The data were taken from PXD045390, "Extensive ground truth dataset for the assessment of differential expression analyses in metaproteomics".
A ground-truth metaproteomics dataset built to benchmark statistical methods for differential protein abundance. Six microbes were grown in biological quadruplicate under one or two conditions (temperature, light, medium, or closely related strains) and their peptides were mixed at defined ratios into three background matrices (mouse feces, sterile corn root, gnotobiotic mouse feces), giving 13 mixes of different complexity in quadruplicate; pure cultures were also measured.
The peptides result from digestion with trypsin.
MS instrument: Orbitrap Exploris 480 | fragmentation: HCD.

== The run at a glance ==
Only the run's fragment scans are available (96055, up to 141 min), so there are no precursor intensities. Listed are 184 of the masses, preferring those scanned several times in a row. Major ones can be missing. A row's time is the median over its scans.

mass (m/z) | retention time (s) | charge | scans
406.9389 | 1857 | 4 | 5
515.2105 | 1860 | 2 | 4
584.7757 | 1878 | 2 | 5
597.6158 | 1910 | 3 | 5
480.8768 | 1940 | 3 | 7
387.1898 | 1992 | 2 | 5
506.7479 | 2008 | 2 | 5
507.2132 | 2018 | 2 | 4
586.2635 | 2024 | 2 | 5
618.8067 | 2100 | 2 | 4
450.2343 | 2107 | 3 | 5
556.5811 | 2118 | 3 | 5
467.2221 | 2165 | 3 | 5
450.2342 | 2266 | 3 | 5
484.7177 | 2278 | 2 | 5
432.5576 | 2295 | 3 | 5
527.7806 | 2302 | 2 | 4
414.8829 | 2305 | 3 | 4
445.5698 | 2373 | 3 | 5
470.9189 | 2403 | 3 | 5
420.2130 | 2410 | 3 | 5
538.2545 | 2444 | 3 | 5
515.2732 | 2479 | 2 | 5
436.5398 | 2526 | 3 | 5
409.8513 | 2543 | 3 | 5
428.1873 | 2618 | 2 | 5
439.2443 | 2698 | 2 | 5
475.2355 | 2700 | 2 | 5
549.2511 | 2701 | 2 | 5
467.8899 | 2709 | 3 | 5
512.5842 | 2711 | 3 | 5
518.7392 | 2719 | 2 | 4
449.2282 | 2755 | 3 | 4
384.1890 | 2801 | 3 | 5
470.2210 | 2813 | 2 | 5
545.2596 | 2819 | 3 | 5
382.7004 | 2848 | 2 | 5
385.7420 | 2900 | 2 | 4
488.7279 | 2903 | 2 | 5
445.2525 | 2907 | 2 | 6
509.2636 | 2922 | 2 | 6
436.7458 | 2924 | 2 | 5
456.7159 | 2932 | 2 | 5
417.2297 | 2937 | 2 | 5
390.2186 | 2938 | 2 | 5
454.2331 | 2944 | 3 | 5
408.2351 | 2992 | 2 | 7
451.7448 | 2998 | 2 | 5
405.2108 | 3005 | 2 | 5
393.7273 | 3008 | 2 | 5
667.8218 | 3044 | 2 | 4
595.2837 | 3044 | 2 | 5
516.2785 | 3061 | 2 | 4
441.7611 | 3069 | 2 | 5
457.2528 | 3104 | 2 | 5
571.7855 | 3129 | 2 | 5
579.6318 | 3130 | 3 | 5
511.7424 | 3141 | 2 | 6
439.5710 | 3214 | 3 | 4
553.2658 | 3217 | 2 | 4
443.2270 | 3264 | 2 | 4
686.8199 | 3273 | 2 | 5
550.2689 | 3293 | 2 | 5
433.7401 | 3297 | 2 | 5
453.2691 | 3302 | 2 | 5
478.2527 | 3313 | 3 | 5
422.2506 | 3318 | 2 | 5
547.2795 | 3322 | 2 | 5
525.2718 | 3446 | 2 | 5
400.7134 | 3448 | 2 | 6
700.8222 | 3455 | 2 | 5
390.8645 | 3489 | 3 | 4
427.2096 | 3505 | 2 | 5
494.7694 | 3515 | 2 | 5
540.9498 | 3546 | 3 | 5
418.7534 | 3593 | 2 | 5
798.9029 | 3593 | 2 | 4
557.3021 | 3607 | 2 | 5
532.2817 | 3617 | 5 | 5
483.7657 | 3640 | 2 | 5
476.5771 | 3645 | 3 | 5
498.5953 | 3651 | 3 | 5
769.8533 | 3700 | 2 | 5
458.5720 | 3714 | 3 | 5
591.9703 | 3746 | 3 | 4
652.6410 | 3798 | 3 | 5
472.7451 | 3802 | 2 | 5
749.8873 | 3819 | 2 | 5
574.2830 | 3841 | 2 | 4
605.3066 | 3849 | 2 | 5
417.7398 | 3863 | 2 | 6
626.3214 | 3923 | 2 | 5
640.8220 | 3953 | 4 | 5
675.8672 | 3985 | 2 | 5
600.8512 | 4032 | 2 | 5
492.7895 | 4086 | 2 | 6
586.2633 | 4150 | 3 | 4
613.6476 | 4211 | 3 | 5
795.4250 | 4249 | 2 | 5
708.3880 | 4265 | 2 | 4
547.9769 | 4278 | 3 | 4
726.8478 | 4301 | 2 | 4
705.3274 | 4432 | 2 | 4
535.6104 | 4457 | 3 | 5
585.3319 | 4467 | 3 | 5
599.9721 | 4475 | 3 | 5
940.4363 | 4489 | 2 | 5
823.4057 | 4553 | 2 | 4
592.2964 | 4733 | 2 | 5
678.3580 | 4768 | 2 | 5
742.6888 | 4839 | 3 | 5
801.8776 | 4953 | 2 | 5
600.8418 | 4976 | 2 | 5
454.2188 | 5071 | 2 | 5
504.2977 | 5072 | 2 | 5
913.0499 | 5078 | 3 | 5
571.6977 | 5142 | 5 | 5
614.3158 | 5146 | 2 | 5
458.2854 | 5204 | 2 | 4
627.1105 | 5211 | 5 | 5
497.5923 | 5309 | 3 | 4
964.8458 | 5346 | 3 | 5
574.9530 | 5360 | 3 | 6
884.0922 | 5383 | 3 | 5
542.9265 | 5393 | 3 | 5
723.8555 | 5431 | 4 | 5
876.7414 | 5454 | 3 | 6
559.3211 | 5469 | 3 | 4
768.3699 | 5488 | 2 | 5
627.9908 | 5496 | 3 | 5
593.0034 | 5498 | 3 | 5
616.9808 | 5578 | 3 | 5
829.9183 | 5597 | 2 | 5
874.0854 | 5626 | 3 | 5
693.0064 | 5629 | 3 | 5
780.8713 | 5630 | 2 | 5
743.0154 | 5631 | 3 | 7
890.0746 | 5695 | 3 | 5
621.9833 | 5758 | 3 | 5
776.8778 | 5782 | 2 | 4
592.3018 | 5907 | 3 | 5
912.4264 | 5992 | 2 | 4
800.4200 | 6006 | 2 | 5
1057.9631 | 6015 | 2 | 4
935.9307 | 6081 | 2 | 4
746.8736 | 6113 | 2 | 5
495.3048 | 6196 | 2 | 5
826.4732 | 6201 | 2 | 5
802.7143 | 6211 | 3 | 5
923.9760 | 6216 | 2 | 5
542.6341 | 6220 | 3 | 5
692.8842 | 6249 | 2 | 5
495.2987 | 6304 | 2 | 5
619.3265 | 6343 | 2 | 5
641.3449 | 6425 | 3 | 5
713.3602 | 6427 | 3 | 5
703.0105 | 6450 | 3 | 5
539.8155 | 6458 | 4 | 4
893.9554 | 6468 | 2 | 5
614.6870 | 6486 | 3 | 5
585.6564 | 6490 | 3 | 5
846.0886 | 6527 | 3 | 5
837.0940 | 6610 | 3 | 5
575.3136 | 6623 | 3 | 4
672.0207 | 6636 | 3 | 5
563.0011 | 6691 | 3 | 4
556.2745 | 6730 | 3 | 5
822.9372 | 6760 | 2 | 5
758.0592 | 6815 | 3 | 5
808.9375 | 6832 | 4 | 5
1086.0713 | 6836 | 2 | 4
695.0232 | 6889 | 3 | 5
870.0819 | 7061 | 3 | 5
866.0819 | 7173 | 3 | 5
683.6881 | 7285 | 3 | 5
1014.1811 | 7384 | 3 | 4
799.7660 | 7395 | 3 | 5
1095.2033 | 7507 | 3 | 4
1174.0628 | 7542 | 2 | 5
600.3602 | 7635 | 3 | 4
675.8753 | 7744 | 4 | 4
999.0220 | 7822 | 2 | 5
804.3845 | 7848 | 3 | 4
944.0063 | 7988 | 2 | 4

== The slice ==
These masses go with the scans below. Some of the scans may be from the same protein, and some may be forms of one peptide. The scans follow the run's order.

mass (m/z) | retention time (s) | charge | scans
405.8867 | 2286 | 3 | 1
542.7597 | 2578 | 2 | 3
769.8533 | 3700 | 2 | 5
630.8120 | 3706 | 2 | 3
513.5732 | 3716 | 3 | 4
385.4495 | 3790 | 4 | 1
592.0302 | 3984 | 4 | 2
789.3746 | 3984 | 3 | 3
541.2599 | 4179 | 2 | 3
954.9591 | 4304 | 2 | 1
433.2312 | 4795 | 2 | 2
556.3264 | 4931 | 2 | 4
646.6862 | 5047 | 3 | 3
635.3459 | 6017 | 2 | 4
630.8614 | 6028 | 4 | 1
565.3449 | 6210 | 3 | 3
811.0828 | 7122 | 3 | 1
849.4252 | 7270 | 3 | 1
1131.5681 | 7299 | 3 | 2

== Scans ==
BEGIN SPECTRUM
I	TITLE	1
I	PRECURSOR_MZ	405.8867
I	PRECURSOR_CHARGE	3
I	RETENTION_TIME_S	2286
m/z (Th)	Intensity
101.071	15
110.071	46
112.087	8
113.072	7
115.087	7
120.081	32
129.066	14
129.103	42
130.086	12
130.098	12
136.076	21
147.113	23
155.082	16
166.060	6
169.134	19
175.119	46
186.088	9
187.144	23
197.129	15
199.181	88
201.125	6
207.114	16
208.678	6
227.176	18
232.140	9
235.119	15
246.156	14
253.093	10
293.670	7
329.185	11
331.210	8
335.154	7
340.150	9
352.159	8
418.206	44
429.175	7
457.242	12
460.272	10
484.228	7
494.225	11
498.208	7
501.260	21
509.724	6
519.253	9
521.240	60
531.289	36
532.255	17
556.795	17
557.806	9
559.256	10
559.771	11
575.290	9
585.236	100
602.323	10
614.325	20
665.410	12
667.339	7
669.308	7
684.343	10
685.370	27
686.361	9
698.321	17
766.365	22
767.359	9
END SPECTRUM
Interpretation: TIRDQALNER
How sure: 99%
Peak assignments: Imm-Q 101.071; Imm-R-NH3 112.087; y1 175.119; a2 187.144; b2-H2O 197.129; y3 418.206; y8++ 501.260; y4 531.289; y9++ 557.806; y5 602.323; b5 614.325; b6-H2O 667.339; b6 685.370

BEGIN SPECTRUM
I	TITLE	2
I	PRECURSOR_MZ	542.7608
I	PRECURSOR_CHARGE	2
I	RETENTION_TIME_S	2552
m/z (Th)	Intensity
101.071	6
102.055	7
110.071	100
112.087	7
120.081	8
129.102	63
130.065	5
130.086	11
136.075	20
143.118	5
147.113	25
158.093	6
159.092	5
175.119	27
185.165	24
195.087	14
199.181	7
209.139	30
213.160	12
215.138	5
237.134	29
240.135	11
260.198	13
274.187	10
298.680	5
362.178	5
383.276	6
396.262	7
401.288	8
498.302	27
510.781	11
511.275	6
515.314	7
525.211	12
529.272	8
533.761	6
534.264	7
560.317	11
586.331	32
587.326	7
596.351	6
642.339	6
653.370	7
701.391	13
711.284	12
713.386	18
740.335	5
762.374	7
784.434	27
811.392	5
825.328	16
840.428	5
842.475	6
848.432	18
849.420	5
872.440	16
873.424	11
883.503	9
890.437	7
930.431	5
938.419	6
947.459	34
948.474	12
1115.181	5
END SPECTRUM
Interpretation: HGQSDWNLK
How sure: 99%
Peak assignments: Imm-Q 101.071; Imm-H 110.071; y1-H2O 129.102; y1-NH3 130.086; y1 147.113; Imm-W 159.092; b2 195.087; y2 260.198; b5 525.211; precursor-H2O++ 533.761; precursor-H2O++ isotope 534.264; y4 560.317; b6 711.284; y6 762.374; b7 825.328; y7 890.437; y8-NH3 930.431; b8 938.419; y8 947.459

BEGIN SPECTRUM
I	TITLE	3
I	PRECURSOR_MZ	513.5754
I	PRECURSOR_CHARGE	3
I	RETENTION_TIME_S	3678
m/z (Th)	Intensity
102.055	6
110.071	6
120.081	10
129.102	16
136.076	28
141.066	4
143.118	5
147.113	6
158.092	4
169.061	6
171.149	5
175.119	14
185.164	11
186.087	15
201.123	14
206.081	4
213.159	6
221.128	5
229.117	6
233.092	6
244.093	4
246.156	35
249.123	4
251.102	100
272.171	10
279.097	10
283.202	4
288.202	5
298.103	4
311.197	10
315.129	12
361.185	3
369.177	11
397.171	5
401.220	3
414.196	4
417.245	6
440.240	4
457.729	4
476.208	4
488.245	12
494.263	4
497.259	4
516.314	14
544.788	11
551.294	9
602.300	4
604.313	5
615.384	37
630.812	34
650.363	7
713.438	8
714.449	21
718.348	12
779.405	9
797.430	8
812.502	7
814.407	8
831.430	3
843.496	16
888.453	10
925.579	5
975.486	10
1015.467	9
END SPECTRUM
Interpretation: DYGDLSGLNKDDAR
How sure: 99%
Peak assignments: Imm-Y 136.076; y1-NH3 158.092; y1 175.119; int(LS) 201.123; int(DL) 229.117; y2 246.156; a2 251.102; b2 279.097; y3 361.185; y4 476.208; y9++ 488.245; y10++ 544.788; y11++ 602.300; y12++ 630.812; y6 718.348; y7-NH3 814.407; y7 831.430; y8 888.453; y9 975.486

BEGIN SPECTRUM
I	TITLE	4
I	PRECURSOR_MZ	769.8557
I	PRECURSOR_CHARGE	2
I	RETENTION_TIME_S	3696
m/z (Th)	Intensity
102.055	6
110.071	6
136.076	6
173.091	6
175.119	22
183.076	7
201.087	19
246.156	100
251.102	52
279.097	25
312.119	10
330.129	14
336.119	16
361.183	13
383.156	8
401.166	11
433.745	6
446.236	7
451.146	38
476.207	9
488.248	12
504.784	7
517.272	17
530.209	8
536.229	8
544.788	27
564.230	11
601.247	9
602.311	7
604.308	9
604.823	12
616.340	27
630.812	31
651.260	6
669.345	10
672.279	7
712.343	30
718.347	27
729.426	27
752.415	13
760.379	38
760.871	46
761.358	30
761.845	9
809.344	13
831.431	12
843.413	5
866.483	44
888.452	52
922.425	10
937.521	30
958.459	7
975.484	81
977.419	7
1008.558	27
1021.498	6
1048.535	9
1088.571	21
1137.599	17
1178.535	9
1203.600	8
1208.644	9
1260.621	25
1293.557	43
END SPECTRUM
Same neutral mass as scan 3, in a different charge state and at about the same time. Recurring here: that scan's y4, y6, y7, y8, y9, y9++, y10++ and y12++.
Interpretation: DYGDLSGLNKDDAR
How sure: 99%
Peak assignments: Imm-Y 136.076; y1 175.119; y2 246.156; a2 251.102; b2 279.097; b3 336.119; y3 361.183; b4 451.146; y4 476.207; y9++ 488.248; y10++ 544.788; b5 564.230; y5 604.308; y12++ 630.812; b6 651.260; y13++ 712.343; y6 718.347; y7 831.431; y8 888.452; y9-NH3 958.459; y9 975.484; y10 1088.571; b11 1178.535; y11 1203.600; y12 1260.621; b12 1293.557
Probably co-isolated: EAEAEAAHIVAAAER/2 at m/z 769.38, with b2 201.087; b3 330.129; b4 401.166; y4 446.236; y5 517.272; b5 530.209; b6 601.247; y6 616.340; b7 672.279; y7 729.426; b8 809.344; y8 866.483; b9 922.425; y9 937.521; y10 1008.558; b10 1021.498; y11 1137.599; y12 1208.644

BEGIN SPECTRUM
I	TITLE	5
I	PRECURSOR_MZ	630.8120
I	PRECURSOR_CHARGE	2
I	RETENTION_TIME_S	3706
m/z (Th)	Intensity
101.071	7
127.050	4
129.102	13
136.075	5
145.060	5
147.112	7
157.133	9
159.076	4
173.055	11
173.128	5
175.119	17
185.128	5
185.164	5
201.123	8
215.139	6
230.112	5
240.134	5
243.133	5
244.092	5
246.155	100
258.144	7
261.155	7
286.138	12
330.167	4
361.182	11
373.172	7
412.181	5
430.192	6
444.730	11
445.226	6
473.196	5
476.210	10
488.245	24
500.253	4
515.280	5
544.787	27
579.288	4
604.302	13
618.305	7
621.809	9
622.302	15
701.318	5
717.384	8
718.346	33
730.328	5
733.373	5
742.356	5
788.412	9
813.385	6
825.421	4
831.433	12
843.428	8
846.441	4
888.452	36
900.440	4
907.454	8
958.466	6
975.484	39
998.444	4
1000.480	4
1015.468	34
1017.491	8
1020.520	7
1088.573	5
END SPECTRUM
Against scan 4, this peptide measures about 278.09 Da lighter. The peaks in common include that scan's y5, y6, y7, y8, y9, y9++, y10 and y10++. Shifted by that mass: scan 4's b4 to 173.055 (b2 here), b5 to 286.138 (b3 here), b6 to 373.172 (b4 here), b11 to 900.440 (b9 here), b12 to 1015.468 (b10 here).
Interpretation: GDLSGLNKDDAR
How sure: 99%
Peak assignments: a2 145.060; b2 173.055; int(LS-CO) 173.128; y1 175.119; int(LS) 201.123; y2 246.155; a3 258.144; b3 286.138; y3 361.182; b4 373.172; b5-H2O 412.181; b5 430.192; y8++ 444.730; int(NKDD) 473.196; y4 476.210; y9++ 488.245; y10++ 544.787; y5 604.302; precursor-H2O++ 621.809; precursor-NH3++ 622.302; y6-NH3 701.318; y6 718.346; y7 831.433; y8 888.452; b9 900.440; y9 975.484; b10-NH3 998.444; b10 1015.468; y10 1088.573

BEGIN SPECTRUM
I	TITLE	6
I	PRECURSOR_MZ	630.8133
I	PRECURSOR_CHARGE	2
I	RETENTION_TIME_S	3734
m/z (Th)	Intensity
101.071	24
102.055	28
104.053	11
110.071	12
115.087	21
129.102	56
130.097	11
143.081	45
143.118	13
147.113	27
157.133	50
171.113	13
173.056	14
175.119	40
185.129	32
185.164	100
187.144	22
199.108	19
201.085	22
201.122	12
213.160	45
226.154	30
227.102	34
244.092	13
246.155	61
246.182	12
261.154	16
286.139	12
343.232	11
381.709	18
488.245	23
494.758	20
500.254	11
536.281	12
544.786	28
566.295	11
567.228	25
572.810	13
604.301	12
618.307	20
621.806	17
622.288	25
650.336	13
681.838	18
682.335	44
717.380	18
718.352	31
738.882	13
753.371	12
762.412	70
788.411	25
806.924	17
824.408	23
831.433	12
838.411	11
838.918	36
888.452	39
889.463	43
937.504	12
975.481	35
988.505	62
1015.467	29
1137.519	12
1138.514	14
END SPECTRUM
The same precursor as scan 5 and at about the same time. Shared peaks include scan 5's y2, y5, y6, y7, y8, y9, y9++ and y10++.
Interpretation: GDLSGLNKDDAR
How sure: 99%
Peak assignments: b2 173.056; y1 175.119; y2 246.155; b3 286.139; y9++ 488.245; y10++ 544.786; y5 604.301; precursor-H2O++ 621.806; y6 718.352; y7 831.433; y8 888.452; y8 isotope 889.463; y9 975.481; b10 1015.467

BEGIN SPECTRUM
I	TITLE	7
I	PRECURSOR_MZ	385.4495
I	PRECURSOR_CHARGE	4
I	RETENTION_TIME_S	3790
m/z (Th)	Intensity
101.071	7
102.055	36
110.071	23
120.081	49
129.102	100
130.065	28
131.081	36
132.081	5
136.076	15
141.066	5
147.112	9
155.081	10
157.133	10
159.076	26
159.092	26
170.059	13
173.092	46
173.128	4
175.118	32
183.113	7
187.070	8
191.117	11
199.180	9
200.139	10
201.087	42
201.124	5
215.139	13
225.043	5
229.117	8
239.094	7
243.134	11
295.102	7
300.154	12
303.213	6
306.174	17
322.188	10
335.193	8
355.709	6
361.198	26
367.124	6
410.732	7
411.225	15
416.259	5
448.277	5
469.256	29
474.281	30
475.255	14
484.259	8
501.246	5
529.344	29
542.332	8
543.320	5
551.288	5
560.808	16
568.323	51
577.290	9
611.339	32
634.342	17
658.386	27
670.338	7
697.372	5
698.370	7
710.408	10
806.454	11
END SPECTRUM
Interpretation: AKWGEEQVHIWR
How sure: 90%
Peak assignments: Imm-Q 101.071; Imm-E 102.055; Imm-H 110.071; Imm-W 159.092; y1 175.118; b2-NH3 183.113; b2 200.139; y4++ 306.174; y5++ 355.709; y2 361.198; y6-NH3++ 411.225; y3 474.281; y7-H2O++ 475.255; y7++ 484.259; int(KWGE) 501.246; y9++ 577.290; y4 611.339; y5 710.408

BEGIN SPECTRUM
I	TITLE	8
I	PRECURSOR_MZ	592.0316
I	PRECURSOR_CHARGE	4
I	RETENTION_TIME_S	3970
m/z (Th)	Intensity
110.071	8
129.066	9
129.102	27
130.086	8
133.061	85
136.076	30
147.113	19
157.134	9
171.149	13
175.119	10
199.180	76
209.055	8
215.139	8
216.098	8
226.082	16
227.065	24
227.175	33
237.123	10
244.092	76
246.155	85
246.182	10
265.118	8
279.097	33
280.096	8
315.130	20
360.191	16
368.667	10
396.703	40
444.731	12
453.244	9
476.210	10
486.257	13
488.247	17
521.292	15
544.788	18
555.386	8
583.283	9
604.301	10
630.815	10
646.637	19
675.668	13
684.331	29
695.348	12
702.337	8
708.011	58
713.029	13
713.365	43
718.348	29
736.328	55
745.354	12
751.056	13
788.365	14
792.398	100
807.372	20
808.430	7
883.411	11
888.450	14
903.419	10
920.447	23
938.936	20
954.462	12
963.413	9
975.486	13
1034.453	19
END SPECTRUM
Against scan 3, this peptide measures about 826.39 Da heavier. The peaks in common include that scan's y2, y4, y6, y8, y9, y9++, y10++ and y12++.
Interpretation: DQALNERDYGDLSGLNKDDAR
How sure: 99%
Peak assignments: Imm-Y 136.076; y1 175.119; a2 216.098; b2-H2O 226.082; b2-NH3 227.065; b2 244.092; y2 246.155; b3 315.130; y8++ 444.731; y4 476.210; y9++ 488.247; y10++ 544.788; y5 604.301; y12++ 630.815; y17+++ 646.637; y18+++ 684.331; y19+++ 708.011; y6 718.348; y8 888.450; y16-H2O++ 903.419; y9 975.486

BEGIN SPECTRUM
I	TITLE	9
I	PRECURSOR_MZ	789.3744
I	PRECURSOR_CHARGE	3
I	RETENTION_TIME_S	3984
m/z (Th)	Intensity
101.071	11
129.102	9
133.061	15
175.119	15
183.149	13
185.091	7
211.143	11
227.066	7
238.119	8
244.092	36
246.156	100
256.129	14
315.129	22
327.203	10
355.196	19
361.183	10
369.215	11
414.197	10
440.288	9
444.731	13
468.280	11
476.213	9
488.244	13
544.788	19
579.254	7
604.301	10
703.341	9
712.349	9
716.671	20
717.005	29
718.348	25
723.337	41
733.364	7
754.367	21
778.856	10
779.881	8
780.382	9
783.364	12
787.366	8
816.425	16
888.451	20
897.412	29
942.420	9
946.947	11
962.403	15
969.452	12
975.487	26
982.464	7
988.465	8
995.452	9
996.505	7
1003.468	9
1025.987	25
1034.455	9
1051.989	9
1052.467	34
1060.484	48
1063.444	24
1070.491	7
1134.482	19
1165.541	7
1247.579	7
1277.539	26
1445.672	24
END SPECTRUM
Interpretation: DQALNERDYGDLSGLNKDDAR isolated at M+1
How sure: 99%
Peak assignments: Imm-Q 101.071; y1 175.119; b2-NH3 227.066; b2 244.092; y2 246.156; b3 315.129; y3 361.183; b7++ 414.197; y8++ 444.731; y4 476.213; y9++ 488.244; y10++ 544.788; y5 604.301; y13-H2O++ 703.341; y13++ 712.349; y6 718.348; precursor-NH3+++ 783.364; y8 888.451; b8 942.420; y17++ 969.452; y9 975.487; y18++ 1025.987; b19++ 1060.484; b11 1277.539

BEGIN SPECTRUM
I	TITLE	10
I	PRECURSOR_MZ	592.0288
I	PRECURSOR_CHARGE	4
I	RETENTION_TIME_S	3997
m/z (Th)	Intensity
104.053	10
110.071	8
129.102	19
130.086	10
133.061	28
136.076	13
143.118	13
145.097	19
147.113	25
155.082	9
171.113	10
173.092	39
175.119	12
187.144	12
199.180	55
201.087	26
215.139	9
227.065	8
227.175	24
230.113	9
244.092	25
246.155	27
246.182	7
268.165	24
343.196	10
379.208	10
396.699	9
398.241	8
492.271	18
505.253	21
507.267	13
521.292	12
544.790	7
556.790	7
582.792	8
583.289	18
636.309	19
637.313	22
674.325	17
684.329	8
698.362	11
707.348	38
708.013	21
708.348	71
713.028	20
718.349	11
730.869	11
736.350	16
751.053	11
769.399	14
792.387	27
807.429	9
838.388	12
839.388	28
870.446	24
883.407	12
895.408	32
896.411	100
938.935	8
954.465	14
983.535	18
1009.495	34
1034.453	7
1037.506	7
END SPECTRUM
Same precursor as scan 8 and at about the same time. Shared peaks include scan 8's b2, y1, y2, y6, y10++, y18+++ and y19+++.
Interpretation: DQALNERDYGDLSGLNKDDAR
How sure: 90%
Peak assignments: Imm-Y 136.076; y1 175.119; b2-NH3 227.065; b2 244.092; y2 246.155; y10++ 544.790; y18+++ 684.329; y19+++ 708.013; y6 718.349; y15-NH3++ 839.388; y8-H2O 870.446
Probably co-isolated: ATLGMAEQGFR/2 at m/z 590.79, with b2 173.092; b4 343.196; y3 379.208; y4 507.267; y5 636.309; y6 707.348; y7 838.388; y8 895.408

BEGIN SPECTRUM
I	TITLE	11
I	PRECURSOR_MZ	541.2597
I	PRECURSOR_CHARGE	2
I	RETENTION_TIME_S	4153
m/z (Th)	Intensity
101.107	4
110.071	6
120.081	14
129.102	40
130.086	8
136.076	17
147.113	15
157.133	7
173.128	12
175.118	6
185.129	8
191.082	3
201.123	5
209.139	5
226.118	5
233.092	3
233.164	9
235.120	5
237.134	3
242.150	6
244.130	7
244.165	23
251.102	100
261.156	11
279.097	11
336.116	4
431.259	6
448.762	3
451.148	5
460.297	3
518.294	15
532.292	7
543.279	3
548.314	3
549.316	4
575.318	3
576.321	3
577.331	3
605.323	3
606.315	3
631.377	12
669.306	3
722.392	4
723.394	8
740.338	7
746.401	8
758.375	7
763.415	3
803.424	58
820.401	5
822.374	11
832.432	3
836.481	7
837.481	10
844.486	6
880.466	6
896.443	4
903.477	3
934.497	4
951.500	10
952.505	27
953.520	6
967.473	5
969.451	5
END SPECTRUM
Against scan 4, this peptide measures about 457.19 Da lighter. Shared peaks include that scan's b2, b3 and b4. Moved by the same mass: that scan's y5 to 147.113 (y1 here), y6 to 261.156 (y2 here), y8 to 431.259 (y4 here), y9 to 518.294 (y5 here), y10 to 631.377 (y6 here).
Interpretation: DYGDLSGLNK
How sure: 99%
Peak assignments: Imm-K 101.107; y1-H2O 129.102; y1-NH3 130.086; Imm-Y 136.076; y1 147.113; int(LS-CO) 173.128; int(LS) 201.123; y2-NH3 244.130; a2 251.102; y2 261.156; b2 279.097; b3 336.116; y4 431.259; b4 451.148; y5 518.294; y6 631.377; y7 746.401; y8 803.424

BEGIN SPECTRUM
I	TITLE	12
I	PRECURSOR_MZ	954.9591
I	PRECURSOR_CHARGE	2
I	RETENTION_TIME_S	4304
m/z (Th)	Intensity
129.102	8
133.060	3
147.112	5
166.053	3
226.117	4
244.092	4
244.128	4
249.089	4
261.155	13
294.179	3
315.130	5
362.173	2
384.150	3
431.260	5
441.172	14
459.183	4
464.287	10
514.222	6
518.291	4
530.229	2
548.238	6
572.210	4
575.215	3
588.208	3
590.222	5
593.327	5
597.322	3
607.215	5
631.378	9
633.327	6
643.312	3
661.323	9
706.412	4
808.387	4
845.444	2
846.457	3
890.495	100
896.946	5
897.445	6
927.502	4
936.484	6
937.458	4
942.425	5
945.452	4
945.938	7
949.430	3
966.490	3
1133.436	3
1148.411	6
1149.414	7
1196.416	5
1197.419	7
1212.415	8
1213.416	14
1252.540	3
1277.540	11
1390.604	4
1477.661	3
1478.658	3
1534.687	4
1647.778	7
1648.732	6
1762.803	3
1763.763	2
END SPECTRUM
Interpretation: DQALNERDYGDLSGLNK isolated at M+1
How sure: 99%
Peak assignments: y1-H2O 129.102; y1 147.112; b2 244.092; y2-NH3 244.128; y2 261.155; b3 315.130; y4 431.260; y5 518.291; y6 631.378; y16++ 896.946; y16++ isotope 897.445; b8 942.425; precursor-H2O++ 945.452; precursor-NH3++ 945.938; y9 966.490; b11 1277.540; b12 1390.604; b13 1477.661; b13 isotope 1478.658; b14 1534.687; b15 1647.778

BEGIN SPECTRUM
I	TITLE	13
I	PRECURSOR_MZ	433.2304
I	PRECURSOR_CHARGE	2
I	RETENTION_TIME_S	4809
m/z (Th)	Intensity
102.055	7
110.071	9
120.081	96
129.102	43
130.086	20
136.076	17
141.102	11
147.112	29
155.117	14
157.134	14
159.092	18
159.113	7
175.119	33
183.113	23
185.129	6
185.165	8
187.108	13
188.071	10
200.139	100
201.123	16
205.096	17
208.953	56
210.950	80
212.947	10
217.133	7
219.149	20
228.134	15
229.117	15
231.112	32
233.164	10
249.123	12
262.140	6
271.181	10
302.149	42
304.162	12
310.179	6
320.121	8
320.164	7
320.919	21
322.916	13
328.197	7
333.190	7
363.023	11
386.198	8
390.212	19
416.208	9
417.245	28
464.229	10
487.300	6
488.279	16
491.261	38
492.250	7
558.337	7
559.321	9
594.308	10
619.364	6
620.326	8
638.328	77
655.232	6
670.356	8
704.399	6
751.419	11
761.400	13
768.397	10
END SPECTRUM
Interpretation: NLFTGWK
How sure: 99%
Peak assignments: Imm-F 120.081; y1-H2O 129.102; y1-NH3 130.086; y1 147.112; Imm-W 159.092; a2 200.139; b2 228.134; y2 333.190; y3 390.212; y4 491.261; y5 638.328; y6 751.419

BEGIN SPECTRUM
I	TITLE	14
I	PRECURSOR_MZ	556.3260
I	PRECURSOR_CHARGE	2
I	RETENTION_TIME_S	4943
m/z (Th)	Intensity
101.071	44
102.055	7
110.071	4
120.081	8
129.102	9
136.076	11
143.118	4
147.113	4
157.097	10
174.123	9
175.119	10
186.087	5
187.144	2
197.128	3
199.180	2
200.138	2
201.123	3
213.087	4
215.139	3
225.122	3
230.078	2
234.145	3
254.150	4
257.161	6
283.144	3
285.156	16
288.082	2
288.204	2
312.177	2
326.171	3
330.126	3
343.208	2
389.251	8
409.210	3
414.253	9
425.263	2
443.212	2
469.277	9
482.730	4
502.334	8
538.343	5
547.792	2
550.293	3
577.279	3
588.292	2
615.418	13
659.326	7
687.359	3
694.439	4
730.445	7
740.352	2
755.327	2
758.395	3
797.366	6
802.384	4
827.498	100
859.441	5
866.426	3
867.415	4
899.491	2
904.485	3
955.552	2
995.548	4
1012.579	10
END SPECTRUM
Interpretation: VGQPDLLTIR
How sure: 99%
Peak assignments: Imm-Q 101.071; a2 129.102; b2 157.097; y1 175.119; int(GQ) 186.087; int(LT-CO) 187.144; int(LT-H2O) 197.128; int(PD) 213.087; int(LT) 215.139; a3 257.161; b3 285.156; y2 288.204; int(PDL) 326.171; y3 389.251; y7++ 414.253; y8-H2O++ 469.277; y4 502.334; y5 615.418; y6 730.445; y7 827.498; y8 955.552; y9-NH3 995.548; y9 1012.579

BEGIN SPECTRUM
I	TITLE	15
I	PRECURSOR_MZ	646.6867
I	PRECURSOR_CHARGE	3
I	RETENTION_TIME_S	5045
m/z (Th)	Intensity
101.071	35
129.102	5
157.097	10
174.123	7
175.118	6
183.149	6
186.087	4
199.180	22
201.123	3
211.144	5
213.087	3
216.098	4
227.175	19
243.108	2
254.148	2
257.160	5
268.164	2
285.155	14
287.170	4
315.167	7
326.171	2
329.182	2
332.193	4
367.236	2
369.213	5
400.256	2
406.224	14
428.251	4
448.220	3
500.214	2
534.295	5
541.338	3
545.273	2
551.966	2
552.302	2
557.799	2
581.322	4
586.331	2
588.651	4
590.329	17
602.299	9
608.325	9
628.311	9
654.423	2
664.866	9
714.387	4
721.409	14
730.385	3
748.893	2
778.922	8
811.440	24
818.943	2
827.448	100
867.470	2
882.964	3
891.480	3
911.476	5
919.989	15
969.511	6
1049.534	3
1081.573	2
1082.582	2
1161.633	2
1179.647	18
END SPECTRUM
Against scan 14, this peptide measures about 826.40 Da heavier. Recurring here: scan 14's b2, b3 and y1. Shifted by that mass, divided by the ion's charge: that scan's y7++ to 827.448 (y14++ here).
Interpretation: VGQPDLLTIRDQALNER
How sure: 99%
Peak assignments: Imm-Q 101.071; a2 129.102; b2 157.097; y1 175.118; int(GQ) 186.087; int(LL-CO) 199.180; int(PD) 213.087; int(LL) 227.175; a3 257.160; b3 285.155; int(PDL) 326.171; y14+++ 551.966; y14+++ isotope 552.302; y9++ 557.799; y10++ 608.325; y11++ 664.866; y12++ 721.409; y6 730.385; y13++ 778.922; y14-NH3++ 818.943; y14++ 827.448; y15-NH3++ 882.964; y15++ 891.480; y16-NH3++ 911.476; y16++ 919.989

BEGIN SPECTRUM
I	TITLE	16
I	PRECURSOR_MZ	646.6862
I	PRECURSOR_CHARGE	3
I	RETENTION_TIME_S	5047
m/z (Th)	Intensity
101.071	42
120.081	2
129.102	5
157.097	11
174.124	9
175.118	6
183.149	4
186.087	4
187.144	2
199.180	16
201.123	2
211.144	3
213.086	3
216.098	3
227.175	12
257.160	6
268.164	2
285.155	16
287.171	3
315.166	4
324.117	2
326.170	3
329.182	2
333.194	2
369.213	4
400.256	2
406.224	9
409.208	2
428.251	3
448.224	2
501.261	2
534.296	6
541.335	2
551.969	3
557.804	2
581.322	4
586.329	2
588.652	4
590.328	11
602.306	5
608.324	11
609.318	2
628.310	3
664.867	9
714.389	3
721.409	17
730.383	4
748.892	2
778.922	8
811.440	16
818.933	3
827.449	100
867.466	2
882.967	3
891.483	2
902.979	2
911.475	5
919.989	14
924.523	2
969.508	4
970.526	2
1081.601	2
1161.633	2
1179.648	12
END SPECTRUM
The same precursor as scan 15 and at about the same time. Shared peaks include scan 15's y10++, y11++, y12++, y13++, y14++, y14+++, y15++ and y16++.
Interpretation: VGQPDLLTIRDQALNER
How sure: 99%
Peak assignments: Imm-Q 101.071; a2 129.102; b2 157.097; y1 175.118; int(GQ) 186.087; int(LL-CO) 199.180; int(PD) 213.086; int(LL) 227.175; a3 257.160; b3 285.155; int(PDL) 326.170; y8++ 501.261; y14+++ 551.969; y9++ 557.804; y10++ 608.324; y11++ 664.867; y12++ 721.409; y6 730.383; y13++ 778.922; y14-NH3++ 818.933; y14++ 827.449; y15-NH3++ 882.967; y15++ 891.483; y16-NH3++ 911.475; y16++ 919.989

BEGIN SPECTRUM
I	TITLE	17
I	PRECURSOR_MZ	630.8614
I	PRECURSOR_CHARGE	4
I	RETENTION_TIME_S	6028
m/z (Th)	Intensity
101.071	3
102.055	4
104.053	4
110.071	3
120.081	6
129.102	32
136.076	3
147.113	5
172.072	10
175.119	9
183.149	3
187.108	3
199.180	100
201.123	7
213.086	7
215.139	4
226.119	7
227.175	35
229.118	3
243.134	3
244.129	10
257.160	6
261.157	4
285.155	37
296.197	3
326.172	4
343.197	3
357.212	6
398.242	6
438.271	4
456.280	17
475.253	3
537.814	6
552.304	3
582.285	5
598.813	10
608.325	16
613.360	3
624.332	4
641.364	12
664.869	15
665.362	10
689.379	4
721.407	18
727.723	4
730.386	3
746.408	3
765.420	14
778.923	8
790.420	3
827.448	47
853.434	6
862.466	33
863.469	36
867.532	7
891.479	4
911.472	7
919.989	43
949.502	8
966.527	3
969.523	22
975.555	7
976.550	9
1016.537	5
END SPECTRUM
Compared with scan 15, the neutral mass is about 582.38 Da heavier. The peaks in common include that scan's y6, y10++, y11++, y12++, y13++, y14++, y15++ and y16++. Moved by the same mass: scan 15's b3 to 867.532 (b8 here).
Interpretation: LILDKVGQPDLLTIRDQALNER
How sure: 99%
Peak assignments: Imm-Q 101.071; Imm-E 102.055; y1 175.119; a2 199.180; int(LD-CO) 201.123; int(PD) 213.086; int(LT) 215.139; int(QP) 226.119; b2 227.175; int(LD) 229.118; int(DK) 244.129; int(VGQ) 285.155; int(PDL) 326.172; int(DKV) 343.197; int(LDK) 357.212; int(LDKV) 456.280; y10++ 608.325; y11++ 664.869; y18+++ 689.379; y12++ 721.407; y19+++ 727.723; y6 730.386; y20+++ 765.420; y13++ 778.923; y14++ 827.448; b8 867.532; y15++ 891.479; y16-NH3++ 911.472; y16++ 919.989; y17++ 969.523

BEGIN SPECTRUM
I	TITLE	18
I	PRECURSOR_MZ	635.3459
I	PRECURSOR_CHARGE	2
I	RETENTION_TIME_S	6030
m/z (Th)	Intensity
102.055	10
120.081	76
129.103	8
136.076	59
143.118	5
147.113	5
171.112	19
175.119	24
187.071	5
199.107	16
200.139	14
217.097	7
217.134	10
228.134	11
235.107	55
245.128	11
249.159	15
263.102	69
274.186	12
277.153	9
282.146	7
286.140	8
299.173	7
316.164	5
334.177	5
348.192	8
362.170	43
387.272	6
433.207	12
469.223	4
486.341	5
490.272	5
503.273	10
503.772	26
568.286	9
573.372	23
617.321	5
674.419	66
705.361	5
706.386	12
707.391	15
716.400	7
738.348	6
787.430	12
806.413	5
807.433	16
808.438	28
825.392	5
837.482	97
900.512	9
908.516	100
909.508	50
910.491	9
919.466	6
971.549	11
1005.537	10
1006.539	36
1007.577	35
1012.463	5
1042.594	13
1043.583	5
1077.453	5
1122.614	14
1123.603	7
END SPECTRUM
Interpretation: FDVAYTSVLVR
How sure: 99%
Peak assignments: Imm-F 120.081; Imm-Y 136.076; int(VA-CO) 143.118; int(VA) 171.112; y1 175.119; a2 235.107; b2 263.102; y2 274.186; int(DVA) 286.140; a3 334.177; b3 362.170; y3 387.272; b4 433.207; y4 486.341; y5 573.372; y6 674.419; y7 837.482; y8 908.516; y10 1122.614

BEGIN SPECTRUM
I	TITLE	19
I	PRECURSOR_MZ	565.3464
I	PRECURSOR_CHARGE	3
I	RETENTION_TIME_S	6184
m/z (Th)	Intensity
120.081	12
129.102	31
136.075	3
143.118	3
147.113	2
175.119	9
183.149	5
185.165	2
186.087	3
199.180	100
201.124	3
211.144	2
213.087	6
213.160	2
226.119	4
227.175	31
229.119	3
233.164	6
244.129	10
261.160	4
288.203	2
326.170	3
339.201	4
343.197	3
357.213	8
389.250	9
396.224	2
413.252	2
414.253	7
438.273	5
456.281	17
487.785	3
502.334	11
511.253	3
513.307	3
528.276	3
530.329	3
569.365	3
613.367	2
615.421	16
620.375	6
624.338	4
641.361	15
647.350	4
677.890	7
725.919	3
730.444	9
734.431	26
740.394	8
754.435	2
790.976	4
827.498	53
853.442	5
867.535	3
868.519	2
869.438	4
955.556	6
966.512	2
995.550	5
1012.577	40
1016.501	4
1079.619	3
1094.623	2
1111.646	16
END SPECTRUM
Compared with scan 14, this peptide measures about 582.38 Da heavier. The peaks in common include scan 14's y3, y4, y5, y6, y7, y7++, y8 and y9. Moved by the same mass: scan 14's b3 to 867.535 (b8 here).
Interpretation: LILDKVGQPDLLTIR
How sure: 99%
Peak assignments: y1 175.119; int(GQ) 186.087; a2 199.180; int(LD-CO) 201.124; int(PD) 213.087; int(QP) 226.119; b2 227.175; int(LD) 229.119; int(DK) 244.129; y2 288.203; int(PDL) 326.170; int(DKV) 343.197; y6-NH3++ 357.213; y3 389.250; int(KVGQ) 413.252; y7++ 414.253; int(LDKV) 456.281; y4 502.334; y5 615.421; y11++ 620.375; y12++ 677.890; y13-NH3++ 725.919; y6 730.444; y13++ 734.431; y14++ 790.976; y7 827.498; b8 867.535; y8 955.556; y9-NH3 995.550; y9 1012.577; b10 1079.619; y10-NH3 1094.623; y10 1111.646

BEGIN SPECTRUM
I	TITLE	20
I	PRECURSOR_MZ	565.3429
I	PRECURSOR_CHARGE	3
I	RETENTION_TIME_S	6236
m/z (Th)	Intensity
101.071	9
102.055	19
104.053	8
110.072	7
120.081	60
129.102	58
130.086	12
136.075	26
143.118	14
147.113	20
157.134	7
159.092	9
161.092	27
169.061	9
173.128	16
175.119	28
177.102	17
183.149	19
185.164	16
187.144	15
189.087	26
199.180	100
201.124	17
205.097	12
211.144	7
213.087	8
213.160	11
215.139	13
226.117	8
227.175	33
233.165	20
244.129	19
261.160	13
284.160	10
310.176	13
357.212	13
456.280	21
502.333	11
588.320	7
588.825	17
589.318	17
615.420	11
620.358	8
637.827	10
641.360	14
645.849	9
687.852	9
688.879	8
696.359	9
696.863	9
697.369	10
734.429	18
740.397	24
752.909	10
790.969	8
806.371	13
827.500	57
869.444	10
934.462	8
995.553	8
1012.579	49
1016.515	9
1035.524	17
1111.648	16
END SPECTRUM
The same precursor as scan 19. Shared peaks include that scan's y1, y4, y5, y7, y9, y10, y13++ and y14++.
Interpretation: LILDKVGQPDLLTIR
How sure: 99%
Peak assignments: Imm-Q 101.071; y1 175.119; a2 199.180; b2 227.175; y6-NH3++ 357.212; int(LDKV) 456.280; y4 502.333; y5 615.420; y13++ 734.429; y14++ 790.969; y7 827.500; y9-NH3 995.553; y9 1012.579; y10 1111.648

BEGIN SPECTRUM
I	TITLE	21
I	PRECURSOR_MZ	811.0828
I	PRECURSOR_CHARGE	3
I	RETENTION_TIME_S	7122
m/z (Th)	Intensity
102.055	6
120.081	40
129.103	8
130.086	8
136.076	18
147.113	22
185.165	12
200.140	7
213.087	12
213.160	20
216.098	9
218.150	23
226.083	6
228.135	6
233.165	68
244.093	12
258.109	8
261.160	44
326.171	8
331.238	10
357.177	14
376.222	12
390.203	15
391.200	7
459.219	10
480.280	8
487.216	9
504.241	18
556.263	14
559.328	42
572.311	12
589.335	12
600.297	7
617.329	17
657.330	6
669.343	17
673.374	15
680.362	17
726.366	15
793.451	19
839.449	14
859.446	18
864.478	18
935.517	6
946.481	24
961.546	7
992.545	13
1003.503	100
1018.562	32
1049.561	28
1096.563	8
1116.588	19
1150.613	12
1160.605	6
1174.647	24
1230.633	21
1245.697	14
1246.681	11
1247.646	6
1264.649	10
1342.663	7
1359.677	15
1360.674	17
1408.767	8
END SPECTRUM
Interpretation: PDLTELGIQEANTGGAALAEYGIK
How sure: 99%
Peak assignments: Imm-E 102.055; y1-H2O 129.103; y1-NH3 130.086; Imm-Y 136.076; y1 147.113; b2 213.087; int(TGG) 216.098; b3 326.171; y4 480.280; b5 556.263; b6 669.343; y6 680.362; b7 726.366; y7 793.451; b8 839.449; y8 864.478; y9 935.517; y10 992.545; y11 1049.561; b10 1096.563; y12 1150.613; y13-NH3 1247.646; y13 1264.649

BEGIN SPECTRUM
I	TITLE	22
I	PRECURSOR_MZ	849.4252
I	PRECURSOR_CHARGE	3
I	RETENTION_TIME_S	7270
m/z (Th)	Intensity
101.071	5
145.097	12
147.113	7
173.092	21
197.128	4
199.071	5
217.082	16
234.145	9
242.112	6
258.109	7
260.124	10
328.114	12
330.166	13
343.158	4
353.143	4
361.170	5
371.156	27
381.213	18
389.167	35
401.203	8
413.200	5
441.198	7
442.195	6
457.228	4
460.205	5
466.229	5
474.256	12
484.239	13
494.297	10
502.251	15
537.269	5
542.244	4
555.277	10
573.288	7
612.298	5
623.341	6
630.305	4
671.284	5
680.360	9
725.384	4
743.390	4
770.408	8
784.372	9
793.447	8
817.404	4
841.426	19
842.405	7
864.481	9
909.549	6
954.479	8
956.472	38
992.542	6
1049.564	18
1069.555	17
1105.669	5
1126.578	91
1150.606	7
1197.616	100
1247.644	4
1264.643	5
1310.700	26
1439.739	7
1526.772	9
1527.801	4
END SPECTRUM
Relative to scan 21, this peptide measures about 115.03 Da heavier. Recurring here: that scan's y1, y6, y7, y8, y10, y11, y12 and y13. Moved by the same mass: that scan's b2 to 328.114 (b3 here), b3 to 441.198 (b4 here), b5 to 671.284 (b6 here), b6 to 784.372 (b7 here), b8 to 954.479 (b9 here).
Interpretation: DPDLTELGIQEANTGGAALAEYGIK
How sure: 90%
Peak assignments: Imm-Q 101.071; y1 147.113; b3 328.114; a4 413.200; b4 441.198; b5 542.244; b6 671.284; y6 680.360; b7 784.372; y7 793.447; y8 864.481; b9 954.479; y10 992.542; y11 1049.564; y12 1150.606; y13 1264.643
Probably co-isolated: TASEIAGLDAFEIFSK/2 at m/z 849.93, with b2 173.092; y2 234.145; b3 260.124; y3 381.213; b4 389.167; y4 494.297; b5 502.251; b6 573.288; y5 623.341; b7 630.305; b8 743.390; y6 770.408; y8 956.472; y9 1069.555; y10 1126.578; y11 1197.616; y12 1310.700; y13 1439.739; y14 1526.772

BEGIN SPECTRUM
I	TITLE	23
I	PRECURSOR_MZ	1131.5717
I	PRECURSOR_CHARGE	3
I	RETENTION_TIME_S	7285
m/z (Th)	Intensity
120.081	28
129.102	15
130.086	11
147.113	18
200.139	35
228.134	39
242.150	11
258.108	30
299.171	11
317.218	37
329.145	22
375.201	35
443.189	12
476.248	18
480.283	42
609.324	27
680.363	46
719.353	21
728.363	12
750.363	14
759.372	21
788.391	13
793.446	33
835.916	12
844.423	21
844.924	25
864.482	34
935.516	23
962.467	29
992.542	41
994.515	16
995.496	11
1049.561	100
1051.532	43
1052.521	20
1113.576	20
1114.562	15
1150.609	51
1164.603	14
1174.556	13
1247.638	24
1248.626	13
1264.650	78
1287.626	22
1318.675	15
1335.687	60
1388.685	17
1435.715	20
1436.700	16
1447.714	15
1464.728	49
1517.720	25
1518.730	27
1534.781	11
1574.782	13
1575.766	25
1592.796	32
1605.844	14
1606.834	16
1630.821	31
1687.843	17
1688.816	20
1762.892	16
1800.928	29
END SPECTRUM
Compared with scan 22, this peptide measures about 846.44 Da heavier. Shared peaks include that scan's y1, y6, y7, y8, y10, y11, y12 and y13. Moved by the same mass: that scan's b3 to 1174.556 (b10 here), b4 to 1287.626 (b11 here), b5 to 1388.685 (b12 here), b6 to 1517.720 (b13 here), b7 to 1630.821 (b14 here).
Interpretation: NLFTGWKDPDLTELGIQEANTGGAALAEYGIK
How sure: 99%
Peak assignments: Imm-F 120.081; y1-H2O 129.102; y1-NH3 130.086; y1 147.113; a2 200.139; b2 228.134; int(IQ) 242.150; int(QE) 258.108; int(GIQ) 299.171; y3 317.218; int(QEA) 329.145; b3 375.201; int(QEAN) 443.189; b4 476.248; y4 480.283; y5 609.324; y6 680.363; b6 719.353; b13-H2O++ 750.363; b13++ 759.372; y16-NH3++ 788.391; y7 793.446; b15-NH3++ 835.916; b15++ 844.423; y17-NH3++ 844.924; y8 864.482; y9 935.516; b8 962.467; y10 992.542; y20-NH3++ 994.515; y11 1049.561; y12 1150.609; b10 1174.556; y13-NH3 1247.638; y13 1264.650; b11 1287.626; y14-NH3 1318.675; y14 1335.687; b12 1388.685; y15-NH3 1447.714; y15 1464.728; b13 1517.720; b13 isotope 1518.730; y16-H2O 1574.782; y16-NH3 1575.766; y16 1592.796; b14 1630.821; b15 1687.843; y18 1762.892; b16 1800.928

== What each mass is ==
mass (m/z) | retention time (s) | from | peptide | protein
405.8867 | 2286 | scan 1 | TIRDQALNER | gpmA
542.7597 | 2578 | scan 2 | HGQSDWNLK | gpmA
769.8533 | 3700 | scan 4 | DYGDLSGLNKDDAR | gpmA
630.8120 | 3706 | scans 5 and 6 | GDLSGLNKDDAR | gpmA
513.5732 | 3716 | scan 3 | DYGDLSGLNKDDAR | gpmA
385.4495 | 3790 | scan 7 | AKWGEEQVHIWR | gpmA
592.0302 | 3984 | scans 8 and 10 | DQALNERDYGDLSGLNKDDAR | gpmA
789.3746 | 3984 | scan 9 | DQALNERDYGDLSGLNKDDAR isolated at M+1 | gpmA
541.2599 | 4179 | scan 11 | DYGDLSGLNK | gpmA
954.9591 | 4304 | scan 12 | DQALNERDYGDLSGLNK isolated at M+1 | gpmA
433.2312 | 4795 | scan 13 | NLFTGWK | gpmA
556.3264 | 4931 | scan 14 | VGQPDLLTIR | gpmA
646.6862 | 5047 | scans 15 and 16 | VGQPDLLTIRDQALNER | gpmA
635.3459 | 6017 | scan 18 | FDVAYTSVLVR | gpmA
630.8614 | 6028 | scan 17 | LILDKVGQPDLLTIRDQALNER | gpmA
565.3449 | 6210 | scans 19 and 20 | LILDKVGQPDLLTIR | gpmA
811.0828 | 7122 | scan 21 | PDLTELGIQEANTGGAALAEYGIK | gpmA
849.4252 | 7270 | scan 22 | DPDLTELGIQEANTGGAALAEYGIK | gpmA
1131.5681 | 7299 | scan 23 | NLFTGWKDPDLTELGIQEANTGGAALAEYGIK | gpmA

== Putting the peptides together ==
- Scans 1, 2, 3, 4, 5, 6, 7, 8, 9, 10, 11, 12, 13, 14, 15, 16, 17, 18, 19, 20, 21, 22 and 23: 17 peptides of 2,3-bisphosphoglycerate-dependent phosphoglycerate mutase (gpmA, Q1MMY4, Rhizobium johnstonii). These scans cover residues 10-61 and 68-115 of its 211 residues.